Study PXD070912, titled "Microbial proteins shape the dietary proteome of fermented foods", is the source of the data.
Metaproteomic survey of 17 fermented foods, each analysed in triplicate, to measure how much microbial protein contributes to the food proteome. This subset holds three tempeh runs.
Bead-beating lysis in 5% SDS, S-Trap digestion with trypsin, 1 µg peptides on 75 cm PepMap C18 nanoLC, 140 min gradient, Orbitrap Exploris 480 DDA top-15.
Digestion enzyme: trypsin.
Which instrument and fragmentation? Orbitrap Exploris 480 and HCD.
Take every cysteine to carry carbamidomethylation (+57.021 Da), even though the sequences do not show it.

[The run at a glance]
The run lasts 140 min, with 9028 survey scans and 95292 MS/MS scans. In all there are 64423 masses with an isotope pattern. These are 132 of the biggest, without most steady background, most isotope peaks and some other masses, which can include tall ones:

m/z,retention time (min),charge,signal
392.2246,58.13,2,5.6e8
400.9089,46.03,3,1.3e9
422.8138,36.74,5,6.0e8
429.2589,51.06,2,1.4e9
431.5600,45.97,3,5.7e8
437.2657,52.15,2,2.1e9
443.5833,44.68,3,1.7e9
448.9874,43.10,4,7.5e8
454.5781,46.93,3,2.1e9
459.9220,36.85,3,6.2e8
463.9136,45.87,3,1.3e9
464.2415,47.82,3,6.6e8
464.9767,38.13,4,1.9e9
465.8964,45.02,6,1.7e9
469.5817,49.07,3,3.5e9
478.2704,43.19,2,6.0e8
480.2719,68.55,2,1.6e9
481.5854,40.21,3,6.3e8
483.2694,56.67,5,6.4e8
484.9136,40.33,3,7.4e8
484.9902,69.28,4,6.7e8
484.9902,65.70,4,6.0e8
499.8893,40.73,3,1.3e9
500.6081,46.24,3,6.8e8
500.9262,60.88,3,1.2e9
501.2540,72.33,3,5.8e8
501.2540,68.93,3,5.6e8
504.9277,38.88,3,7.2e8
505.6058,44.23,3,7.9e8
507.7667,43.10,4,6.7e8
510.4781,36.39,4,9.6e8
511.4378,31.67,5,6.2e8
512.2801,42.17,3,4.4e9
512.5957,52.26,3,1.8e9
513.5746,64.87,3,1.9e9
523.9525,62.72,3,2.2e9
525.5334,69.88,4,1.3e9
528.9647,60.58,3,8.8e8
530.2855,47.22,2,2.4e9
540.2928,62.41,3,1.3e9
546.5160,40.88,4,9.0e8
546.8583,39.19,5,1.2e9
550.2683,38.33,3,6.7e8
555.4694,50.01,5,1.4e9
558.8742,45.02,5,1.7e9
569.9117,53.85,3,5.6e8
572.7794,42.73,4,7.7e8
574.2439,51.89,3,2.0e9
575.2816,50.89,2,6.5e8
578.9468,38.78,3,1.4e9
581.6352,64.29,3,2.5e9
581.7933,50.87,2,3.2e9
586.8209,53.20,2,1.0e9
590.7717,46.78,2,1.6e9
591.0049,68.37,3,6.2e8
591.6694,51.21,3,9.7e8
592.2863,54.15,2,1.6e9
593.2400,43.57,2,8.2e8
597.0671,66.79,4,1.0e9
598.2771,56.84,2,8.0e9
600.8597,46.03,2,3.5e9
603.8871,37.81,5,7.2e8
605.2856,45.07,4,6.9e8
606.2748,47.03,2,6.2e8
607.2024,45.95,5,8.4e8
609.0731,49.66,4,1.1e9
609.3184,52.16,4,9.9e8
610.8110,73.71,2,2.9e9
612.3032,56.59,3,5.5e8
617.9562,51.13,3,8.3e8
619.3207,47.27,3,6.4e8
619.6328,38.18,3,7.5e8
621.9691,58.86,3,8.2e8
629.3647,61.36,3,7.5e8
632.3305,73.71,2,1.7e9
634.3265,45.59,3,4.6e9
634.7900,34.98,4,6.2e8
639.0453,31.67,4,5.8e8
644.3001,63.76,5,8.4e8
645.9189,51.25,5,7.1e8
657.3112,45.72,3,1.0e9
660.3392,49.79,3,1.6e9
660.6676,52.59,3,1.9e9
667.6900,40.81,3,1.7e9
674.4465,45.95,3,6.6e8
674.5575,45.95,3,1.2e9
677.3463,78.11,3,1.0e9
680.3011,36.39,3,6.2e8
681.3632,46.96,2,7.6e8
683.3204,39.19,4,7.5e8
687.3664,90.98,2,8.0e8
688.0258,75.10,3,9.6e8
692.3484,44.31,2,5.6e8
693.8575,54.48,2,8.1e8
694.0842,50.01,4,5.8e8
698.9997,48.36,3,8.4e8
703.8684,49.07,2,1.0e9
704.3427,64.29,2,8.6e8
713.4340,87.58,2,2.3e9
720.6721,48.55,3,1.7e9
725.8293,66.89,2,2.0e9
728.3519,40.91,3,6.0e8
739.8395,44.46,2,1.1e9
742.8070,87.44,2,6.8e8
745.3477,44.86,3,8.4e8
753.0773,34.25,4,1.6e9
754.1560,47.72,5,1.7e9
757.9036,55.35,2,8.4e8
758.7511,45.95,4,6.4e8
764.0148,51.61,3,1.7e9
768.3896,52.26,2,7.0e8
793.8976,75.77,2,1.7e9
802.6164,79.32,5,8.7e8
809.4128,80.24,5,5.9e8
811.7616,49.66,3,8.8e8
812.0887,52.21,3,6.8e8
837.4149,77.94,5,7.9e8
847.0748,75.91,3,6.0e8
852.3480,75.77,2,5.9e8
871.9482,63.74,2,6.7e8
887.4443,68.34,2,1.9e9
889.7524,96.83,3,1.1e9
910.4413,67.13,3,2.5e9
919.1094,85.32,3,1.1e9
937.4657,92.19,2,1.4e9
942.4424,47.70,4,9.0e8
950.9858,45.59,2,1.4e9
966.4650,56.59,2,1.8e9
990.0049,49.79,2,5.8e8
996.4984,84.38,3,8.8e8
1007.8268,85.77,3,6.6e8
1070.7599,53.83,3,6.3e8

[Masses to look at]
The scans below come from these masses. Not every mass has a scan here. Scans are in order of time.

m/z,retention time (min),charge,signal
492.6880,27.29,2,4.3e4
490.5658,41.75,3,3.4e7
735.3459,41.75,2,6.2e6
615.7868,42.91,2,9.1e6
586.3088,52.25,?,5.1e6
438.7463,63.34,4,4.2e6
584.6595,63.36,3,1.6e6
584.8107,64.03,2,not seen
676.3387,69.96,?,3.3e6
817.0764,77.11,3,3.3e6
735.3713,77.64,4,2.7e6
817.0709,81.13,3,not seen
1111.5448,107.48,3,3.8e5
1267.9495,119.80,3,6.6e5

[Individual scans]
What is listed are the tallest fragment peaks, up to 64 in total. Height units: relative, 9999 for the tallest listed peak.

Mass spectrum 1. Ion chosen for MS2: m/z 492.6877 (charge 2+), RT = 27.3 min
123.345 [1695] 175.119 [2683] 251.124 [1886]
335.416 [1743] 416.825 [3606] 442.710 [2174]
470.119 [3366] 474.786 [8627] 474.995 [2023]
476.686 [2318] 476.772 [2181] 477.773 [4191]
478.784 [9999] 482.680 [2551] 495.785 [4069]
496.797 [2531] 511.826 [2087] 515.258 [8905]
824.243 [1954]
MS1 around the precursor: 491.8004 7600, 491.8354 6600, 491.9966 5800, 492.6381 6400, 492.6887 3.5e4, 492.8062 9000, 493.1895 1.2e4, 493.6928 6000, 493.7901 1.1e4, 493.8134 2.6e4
Sequences that fit: no reliable match

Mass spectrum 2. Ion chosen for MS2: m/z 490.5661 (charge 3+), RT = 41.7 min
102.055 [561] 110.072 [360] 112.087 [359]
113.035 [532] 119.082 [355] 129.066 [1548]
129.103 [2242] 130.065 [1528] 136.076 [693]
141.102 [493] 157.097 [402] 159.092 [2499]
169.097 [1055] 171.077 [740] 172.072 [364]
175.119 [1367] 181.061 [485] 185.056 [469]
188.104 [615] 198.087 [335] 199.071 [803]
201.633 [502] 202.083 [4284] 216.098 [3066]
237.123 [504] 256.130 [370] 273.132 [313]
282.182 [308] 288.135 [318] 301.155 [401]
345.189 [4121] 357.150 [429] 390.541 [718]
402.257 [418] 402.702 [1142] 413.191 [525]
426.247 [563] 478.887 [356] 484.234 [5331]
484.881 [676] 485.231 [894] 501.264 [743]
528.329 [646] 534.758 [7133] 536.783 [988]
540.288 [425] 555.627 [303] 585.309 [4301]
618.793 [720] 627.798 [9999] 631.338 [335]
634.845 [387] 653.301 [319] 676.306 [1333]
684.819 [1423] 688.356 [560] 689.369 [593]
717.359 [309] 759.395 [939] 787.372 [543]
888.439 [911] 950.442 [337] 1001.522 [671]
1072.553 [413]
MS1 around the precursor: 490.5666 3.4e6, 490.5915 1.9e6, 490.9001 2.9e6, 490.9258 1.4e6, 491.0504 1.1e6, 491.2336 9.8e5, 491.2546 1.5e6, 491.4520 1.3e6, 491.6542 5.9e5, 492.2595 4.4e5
Sequences that fit:
1) TNWTYDSAEARR [almost certain]
Annotated peaks:
- 102.055: imm(E)
- 112.087: imm(R-NH3)
- 136.076: imm(Y)
- 159.092: imm(W)
- 175.119: y1
- 188.104: a2
- 198.087: b2-H2O
- 199.071: b2-NH3
- 201.633: y3++
- 216.098: b2
- 288.135: WT internal
- 345.189: y6++
- 402.257: y3
- 402.702: y7++
- 484.234: y8++
- 534.758: y9++
- 585.309: y5-NH3
- 618.793: y10-H2O++
- 627.798: y10++
- 676.306: y11-NH3++
- 684.819: y11++
- 689.369: y6
- 787.372: y7-NH3
- 950.442: y8-NH3

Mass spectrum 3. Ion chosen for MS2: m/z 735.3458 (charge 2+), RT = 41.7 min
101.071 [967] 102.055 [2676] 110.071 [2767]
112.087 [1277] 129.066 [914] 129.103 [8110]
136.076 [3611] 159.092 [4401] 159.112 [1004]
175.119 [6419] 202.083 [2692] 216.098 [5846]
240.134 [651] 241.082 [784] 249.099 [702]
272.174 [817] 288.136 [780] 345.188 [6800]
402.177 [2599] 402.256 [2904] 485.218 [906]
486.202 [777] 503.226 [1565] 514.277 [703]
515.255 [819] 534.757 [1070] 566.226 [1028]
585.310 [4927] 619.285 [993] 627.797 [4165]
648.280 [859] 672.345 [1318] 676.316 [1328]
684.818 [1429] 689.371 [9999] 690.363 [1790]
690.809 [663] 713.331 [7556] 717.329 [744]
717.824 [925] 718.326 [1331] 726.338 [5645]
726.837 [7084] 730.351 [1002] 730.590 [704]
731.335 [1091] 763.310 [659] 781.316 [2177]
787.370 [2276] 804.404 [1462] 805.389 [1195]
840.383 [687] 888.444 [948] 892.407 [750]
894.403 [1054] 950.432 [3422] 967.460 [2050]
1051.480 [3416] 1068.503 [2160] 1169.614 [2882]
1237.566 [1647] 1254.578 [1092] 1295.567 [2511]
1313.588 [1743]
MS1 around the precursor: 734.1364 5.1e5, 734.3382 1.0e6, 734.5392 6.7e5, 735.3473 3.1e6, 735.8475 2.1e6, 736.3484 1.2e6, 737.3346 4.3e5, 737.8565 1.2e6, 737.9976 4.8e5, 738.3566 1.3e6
Same neutral mass as scan 2, in a different charge state and at about the same time. Shared peaks include that scan's b2, y1, y3, y6, y6++, y9++, y10++ and y11++.
Sequences that fit:
1) TNWTYDSAEARR [almost certain]
Annotated peaks:
- 102.055: imm(E)
- 112.087: imm(R-NH3)
- 136.076: imm(Y)
- 159.092: imm(W)
- 175.119: y1
- 216.098: b2
- 288.136: WT internal
- 345.188: y6++
- 402.177: b3
- 402.256: y3
- 485.218: b4-H2O
- 486.202: b4-NH3
- 503.226: b4
- 514.277: y4-NH3
- 534.757: y9++
- 566.226: WTYD internal
- 585.310: y5-NH3
- 619.285: y10-NH3++
- 627.797: y10++
- 672.345: y6-NH3
- 684.818: y11++
- 689.371: y6
- 726.338: precursor-H2O++
- 726.837: precursor-NH3++
- 763.310: b6-H2O
- 781.316: b6
- 787.370: y7-NH3
- 804.404: y7
- 950.432: y8-NH3
- 967.460: y8
- 1051.480: y9-NH3
- 1068.503: y9
- 1237.566: y10-NH3
- 1254.578: y10
- 1295.567: b11

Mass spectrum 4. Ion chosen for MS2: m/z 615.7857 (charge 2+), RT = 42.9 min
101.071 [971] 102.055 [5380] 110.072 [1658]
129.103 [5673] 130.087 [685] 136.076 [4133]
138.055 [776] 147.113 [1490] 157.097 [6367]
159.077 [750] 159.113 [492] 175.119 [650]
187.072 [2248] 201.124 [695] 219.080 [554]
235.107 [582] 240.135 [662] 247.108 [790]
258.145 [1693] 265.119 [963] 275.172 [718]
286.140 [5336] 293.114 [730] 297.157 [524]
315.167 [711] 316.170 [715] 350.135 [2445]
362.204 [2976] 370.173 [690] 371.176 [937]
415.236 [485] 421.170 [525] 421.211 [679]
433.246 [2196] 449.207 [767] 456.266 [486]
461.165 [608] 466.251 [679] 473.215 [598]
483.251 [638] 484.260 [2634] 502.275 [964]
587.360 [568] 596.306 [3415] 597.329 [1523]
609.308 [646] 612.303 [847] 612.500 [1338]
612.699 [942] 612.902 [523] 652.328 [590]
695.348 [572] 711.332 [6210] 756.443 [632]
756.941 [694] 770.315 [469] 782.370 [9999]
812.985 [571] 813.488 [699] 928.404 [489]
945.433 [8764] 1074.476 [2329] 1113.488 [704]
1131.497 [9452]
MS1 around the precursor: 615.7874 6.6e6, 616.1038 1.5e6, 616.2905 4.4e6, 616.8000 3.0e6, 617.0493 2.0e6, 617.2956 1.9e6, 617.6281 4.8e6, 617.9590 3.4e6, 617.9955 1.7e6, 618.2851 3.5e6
Sequences that fit:
1) VGEYADYASQK [almost certain]
Annotated peaks:
- 101.071: imm(Q)
- 102.055: imm(E)
- 129.103: a2
- 130.087: y1-NH3
- 136.076: imm(Y)
- 147.113: y1
- 157.097: b2
- 159.077: AS internal
- 187.072: GE internal
- 235.107: YA internal
- 258.145: a3
- 265.119: EY-CO internal
- 275.172: y2
- 286.140: b3
- 293.114: EY internal
- 350.135: GEY internal
- 362.204: y3
- 415.236: y4-H2O
- 421.170: GEYA internal
- 421.211: a4
- 433.246: y4
- 449.207: b4
- 473.215: y8++
- 596.306: y5
- 711.332: y6
- 782.370: y7
- 928.404: y8-NH3
- 945.433: y8
- 1074.476: y9
- 1113.488: y10-H2O
- 1131.497: y10

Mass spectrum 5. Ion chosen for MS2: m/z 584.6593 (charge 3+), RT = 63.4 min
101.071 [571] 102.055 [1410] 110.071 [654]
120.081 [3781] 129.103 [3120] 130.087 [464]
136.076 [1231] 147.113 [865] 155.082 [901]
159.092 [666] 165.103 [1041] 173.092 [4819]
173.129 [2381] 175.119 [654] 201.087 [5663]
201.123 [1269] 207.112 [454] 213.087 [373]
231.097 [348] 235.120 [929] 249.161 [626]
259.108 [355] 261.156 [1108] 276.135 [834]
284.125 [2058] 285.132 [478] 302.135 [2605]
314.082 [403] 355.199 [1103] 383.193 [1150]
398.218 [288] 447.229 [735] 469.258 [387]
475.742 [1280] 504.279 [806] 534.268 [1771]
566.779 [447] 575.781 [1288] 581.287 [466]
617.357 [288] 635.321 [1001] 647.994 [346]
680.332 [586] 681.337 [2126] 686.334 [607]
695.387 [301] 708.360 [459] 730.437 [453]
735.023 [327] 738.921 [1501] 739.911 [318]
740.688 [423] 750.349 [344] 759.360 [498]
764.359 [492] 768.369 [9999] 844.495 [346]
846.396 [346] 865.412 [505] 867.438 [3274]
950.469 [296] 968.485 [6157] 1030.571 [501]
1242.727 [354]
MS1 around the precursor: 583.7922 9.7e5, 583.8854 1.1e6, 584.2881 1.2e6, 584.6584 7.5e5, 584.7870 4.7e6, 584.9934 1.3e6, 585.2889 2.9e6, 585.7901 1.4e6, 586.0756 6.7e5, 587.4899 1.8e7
Sequences that fit:
1) FQPHLVWNIDQVKK [almost certain]
Annotated peaks:
- 101.071: imm(Q)
- 110.071: imm(H)
- 120.081: imm(F)
- 129.103: y1-H2O
- 130.087: y1-NH3
- 147.113: y1
- 159.092: imm(W)
- 259.108: b2-NH3
- 276.135: b2
- 617.357: y5
- 681.337: b11-NH3++
- 738.921: y12++
- 844.495: y7
- 1030.571: y8
- 1242.727: y10

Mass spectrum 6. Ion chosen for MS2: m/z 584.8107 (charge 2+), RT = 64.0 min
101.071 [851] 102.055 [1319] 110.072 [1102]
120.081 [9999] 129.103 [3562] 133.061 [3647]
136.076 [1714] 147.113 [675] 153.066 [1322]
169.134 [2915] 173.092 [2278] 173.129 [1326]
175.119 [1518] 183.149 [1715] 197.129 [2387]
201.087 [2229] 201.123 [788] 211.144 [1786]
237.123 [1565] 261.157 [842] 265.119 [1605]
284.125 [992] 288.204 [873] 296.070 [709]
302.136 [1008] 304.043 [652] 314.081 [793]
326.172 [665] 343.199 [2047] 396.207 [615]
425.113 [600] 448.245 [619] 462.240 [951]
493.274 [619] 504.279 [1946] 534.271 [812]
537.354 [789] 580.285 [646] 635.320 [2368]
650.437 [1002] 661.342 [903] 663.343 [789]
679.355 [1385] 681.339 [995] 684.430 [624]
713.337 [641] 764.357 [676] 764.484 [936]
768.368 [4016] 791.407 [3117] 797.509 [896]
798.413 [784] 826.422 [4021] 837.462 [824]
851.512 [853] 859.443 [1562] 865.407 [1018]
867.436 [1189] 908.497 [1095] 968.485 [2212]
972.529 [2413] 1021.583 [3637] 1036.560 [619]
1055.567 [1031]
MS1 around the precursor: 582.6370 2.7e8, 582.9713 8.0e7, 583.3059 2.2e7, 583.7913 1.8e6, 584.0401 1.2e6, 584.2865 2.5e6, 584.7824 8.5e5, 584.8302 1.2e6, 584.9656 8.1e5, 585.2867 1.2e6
Sequences that fit:
1) INQHSVFPLN [almost certain]
Annotated peaks:
- 101.071: imm(Q)
- 110.072: imm(H)
- 120.081: imm(F)
- 133.061: y1
- 326.172: y3-NH3
- 343.199: y3
- 462.240: b8++
- 580.285: b5
- 661.342: b6-H2O
- 679.355: b6
- 826.422: b7
- 1036.560: b9

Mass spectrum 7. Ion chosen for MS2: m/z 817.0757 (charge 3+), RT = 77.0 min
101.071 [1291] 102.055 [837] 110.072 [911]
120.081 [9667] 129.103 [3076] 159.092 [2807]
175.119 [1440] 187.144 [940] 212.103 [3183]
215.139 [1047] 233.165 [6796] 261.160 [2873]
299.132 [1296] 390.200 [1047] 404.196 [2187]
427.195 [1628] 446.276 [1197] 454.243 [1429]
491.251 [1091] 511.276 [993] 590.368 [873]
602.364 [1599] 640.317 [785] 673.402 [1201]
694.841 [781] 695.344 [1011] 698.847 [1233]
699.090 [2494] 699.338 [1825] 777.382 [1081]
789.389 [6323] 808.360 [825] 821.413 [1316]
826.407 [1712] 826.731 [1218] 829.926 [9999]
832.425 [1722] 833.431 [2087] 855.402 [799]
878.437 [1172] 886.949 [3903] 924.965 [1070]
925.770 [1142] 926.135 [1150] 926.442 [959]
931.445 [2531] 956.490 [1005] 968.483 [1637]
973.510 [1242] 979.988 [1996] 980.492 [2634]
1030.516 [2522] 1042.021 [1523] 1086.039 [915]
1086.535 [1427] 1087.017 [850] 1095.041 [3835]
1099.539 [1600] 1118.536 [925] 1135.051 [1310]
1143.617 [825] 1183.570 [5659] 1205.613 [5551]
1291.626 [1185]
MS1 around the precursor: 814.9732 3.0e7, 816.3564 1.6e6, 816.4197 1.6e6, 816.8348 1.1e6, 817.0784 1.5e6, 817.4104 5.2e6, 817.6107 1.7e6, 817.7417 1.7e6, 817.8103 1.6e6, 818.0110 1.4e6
Sequences that fit:
1) FIETWNPNNKPFQCAGVALSR [almost certain]
Annotated peaks:
- 101.071: imm(Q)
- 102.055: imm(E)
- 120.081: imm(F)
- 159.092: imm(W)
- 175.119: y1
- 212.103: NP internal
- 233.165: a2
- 261.160: b2
- 390.200: b3
- 446.276: y4
- 454.243: PNNK internal
- 491.251: b4
- 602.364: y6
- 673.402: y7
- 821.413: y15-NH3++
- 829.926: y15++
- 833.431: y8
- 878.437: y16-NH3++
- 886.949: y16++
- 979.988: y17++
- 980.492: y17++ isotope
- 1030.516: y18++
- 1095.041: y19++
- 1205.613: y11

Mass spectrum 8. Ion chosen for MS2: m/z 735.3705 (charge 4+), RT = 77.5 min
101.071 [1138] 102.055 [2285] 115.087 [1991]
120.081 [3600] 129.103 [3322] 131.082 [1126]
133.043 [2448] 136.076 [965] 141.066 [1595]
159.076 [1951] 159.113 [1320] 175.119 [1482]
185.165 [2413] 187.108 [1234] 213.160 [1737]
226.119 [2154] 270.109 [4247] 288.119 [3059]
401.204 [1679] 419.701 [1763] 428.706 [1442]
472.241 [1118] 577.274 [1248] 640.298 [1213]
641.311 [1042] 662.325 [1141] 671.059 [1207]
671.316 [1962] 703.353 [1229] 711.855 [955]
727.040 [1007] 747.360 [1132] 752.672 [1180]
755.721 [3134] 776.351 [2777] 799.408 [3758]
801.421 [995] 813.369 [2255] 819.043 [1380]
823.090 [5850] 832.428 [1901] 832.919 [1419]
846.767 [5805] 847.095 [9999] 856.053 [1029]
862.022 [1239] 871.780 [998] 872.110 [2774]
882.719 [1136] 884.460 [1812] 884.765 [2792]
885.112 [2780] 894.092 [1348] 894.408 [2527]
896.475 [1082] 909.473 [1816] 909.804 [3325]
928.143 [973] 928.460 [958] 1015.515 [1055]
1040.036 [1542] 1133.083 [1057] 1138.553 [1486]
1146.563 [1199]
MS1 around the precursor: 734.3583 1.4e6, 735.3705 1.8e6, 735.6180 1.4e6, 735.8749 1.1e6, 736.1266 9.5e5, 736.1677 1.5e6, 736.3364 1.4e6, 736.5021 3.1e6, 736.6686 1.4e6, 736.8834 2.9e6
Sequences that fit:
1) ASELAAMSVDTAKGLAAAAAGENAKEYTAR [highly likely]
Annotated peaks:
- 102.055: imm(E)
- 131.082: a2
- 136.076: imm(Y)
- 141.066: b2-H2O
- 159.076: b2
- 175.119: y1
- 270.109: b3-H2O
- 288.119: b3
- 401.204: b4
- 472.241: b5
- 703.353: y14-NH3++
- 711.855: y14++
- 747.360: y15++
- 755.721: y23+++
- 799.408: y24+++
- 823.090: y25+++
- 832.428: y17++
- 846.767: y26+++
- 847.095: y26+++ isotope
- 884.460: y27+++
- 896.475: y18++
- 1040.036: y21++
- 1133.083: y23++
- 1138.553: y10

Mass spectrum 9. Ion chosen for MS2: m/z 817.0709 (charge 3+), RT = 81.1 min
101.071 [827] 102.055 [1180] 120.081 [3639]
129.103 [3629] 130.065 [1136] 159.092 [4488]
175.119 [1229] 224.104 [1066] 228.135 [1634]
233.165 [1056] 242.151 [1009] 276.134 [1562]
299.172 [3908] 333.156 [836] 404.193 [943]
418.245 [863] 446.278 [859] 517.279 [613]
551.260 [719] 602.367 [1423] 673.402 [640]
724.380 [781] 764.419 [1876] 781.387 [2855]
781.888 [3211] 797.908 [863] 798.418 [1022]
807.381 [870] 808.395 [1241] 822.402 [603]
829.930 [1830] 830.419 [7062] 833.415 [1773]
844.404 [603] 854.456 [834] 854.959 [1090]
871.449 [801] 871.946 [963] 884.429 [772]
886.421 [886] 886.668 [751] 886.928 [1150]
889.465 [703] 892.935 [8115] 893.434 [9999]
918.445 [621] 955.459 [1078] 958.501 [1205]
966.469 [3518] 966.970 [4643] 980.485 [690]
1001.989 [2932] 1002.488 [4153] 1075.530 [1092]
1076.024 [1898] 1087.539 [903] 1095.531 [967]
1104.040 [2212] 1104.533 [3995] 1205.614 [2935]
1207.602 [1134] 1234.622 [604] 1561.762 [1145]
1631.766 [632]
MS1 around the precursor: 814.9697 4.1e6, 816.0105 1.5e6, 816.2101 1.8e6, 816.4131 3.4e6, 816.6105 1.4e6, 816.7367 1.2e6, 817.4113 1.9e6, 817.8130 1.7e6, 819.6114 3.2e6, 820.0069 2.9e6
The same precursor as scan 7, but 4 min later. The peaks in common include that scan's y1, y4, y6, y7, y8, y11 and y15++.
Sequences that fit:
1) FIETWNPNNKPFQCAGVALSR [more likely than not]
Annotated peaks:
- 101.071: imm(Q)
- 102.055: imm(E)
- 120.081: imm(F)
- 159.092: imm(W)
- 175.119: y1
- 228.135: AGV internal
- 233.165: a2
- 299.172: AGVA internal
- 446.278: y4
- 602.367: y6
- 673.402: y7
- 724.380: y13++
- 781.387: y14++
- 781.888: y14++ isotope
- 829.930: y15++
- 833.415: y8
- 1002.488: b17++
- 1205.614: y11
- 1561.762: y14

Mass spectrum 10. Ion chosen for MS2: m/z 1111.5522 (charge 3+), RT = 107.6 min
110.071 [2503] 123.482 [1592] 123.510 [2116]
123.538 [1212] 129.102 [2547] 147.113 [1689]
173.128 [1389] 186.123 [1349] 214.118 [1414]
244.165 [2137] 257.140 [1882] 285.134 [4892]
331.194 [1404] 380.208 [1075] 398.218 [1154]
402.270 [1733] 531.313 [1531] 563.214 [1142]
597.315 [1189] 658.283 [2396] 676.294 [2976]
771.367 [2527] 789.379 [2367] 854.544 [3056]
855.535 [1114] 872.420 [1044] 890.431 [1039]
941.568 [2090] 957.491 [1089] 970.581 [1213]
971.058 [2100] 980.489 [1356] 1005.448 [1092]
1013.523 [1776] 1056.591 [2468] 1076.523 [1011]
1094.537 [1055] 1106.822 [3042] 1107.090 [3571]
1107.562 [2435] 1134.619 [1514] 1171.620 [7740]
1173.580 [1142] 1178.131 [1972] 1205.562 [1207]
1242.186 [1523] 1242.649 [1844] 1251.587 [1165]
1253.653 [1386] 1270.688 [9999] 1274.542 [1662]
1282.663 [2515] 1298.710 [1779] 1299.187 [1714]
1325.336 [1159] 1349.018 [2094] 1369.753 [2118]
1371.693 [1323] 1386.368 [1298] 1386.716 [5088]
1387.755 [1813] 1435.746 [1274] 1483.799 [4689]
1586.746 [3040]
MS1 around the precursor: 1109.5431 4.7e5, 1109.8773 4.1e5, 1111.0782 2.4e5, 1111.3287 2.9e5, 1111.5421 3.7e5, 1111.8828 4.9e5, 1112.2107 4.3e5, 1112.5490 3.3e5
Sequences that fit:
1) TVDSCIITDEASQADGSVNVVDDSPLLEAAIK [highly likely]
Annotated peaks:
- 129.102: y1-H2O
- 147.113: y1
- 173.128: a2
- 186.123: VN-CO internal
- 214.118: VN internal
- 402.270: y4
- 531.313: y5
- 563.214: b5
- 658.283: b6-H2O
- 676.294: b6
- 771.367: b7-H2O
- 789.379: b7
- 872.420: b8-H2O
- 890.431: b8
- 941.568: y9
- 1005.448: b9
- 1056.591: y10
- 1171.620: y11
- 1253.653: y12-NH3
- 1270.688: y12
- 1274.542: b12-H2O
- 1369.753: y13
- 1483.799: y14

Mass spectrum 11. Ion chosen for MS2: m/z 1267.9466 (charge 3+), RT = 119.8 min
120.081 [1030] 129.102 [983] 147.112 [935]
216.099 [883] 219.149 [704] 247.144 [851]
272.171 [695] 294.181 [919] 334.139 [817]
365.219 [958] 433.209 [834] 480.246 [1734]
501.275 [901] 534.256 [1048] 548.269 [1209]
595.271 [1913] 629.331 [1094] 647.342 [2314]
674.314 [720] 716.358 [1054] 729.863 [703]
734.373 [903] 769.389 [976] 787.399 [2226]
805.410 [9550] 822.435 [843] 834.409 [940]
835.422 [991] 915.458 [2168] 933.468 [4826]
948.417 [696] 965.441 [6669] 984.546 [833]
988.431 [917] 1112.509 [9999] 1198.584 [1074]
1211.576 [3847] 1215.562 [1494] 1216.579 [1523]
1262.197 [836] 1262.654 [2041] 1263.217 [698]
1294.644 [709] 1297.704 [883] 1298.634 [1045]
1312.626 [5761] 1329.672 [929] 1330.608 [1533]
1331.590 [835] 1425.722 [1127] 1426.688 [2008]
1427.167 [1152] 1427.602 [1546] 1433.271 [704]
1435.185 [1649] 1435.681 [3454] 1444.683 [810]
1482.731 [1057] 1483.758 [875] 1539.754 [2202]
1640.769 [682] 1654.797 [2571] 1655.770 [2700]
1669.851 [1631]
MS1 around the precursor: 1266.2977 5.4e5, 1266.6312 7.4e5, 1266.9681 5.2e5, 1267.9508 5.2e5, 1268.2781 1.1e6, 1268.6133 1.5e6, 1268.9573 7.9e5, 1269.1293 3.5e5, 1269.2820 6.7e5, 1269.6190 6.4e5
Sequences that fit:
1) VFADTLSAQPDALNTFNDNLDGGLTVFCPLDDAFK [almost certain]
Annotated peaks:
- 120.081: imm(F)
- 129.102: y1-H2O
- 147.112: y1
- 216.099: NT internal
- 219.149: a2
- 247.144: b2
- 294.181: y2
- 334.139: FAD internal
- 365.219: y3
- 433.209: b4
- 480.246: y4
- 534.256: b5
- 595.271: y5
- 629.331: b6-H2O
- 647.342: b6
- 716.358: b7-H2O
- 734.373: b7
- 787.399: b8-H2O
- 805.410: b8
- 915.458: b9-H2O
- 933.468: b9
- 948.417: y8-NH3
- 965.441: y8
- 1112.509: y9
- 1198.584: b12-H2O
- 1211.576: y10
- 1216.579: b12
- 1312.626: y11
- 1329.672: b13
- 1425.722: y12
- 1426.688: b14-NH3
- 1435.185: y26++
- 1435.681: y26++ isotope
- 1482.731: y13
- 1539.754: y14

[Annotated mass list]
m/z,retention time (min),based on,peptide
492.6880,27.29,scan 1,unlabelled
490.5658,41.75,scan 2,TNWTYDSAEARR
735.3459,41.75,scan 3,TNWTYDSAEARR
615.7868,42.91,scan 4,VGEYADYASQK
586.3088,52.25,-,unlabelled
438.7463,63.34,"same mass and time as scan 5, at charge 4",FQPHLVWNIDQVKK
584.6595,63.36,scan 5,FQPHLVWNIDQVKK
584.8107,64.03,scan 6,INQHSVFPLN
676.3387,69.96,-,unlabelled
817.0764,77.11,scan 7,FIETWNPNNKPFQCAGVALSR
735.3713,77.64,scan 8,ASELAAMSVDTAKGLAAAAAGENAKEYTAR
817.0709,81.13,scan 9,FIETWNPNNKPFQCAGVALSR (uncertain)
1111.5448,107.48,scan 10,TVDSCIITDEASQADGSVNVVDDSPLLEAAIK
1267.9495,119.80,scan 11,VFADTLSAQPDALNTFNDNLDGGLTVFCPLDDAFK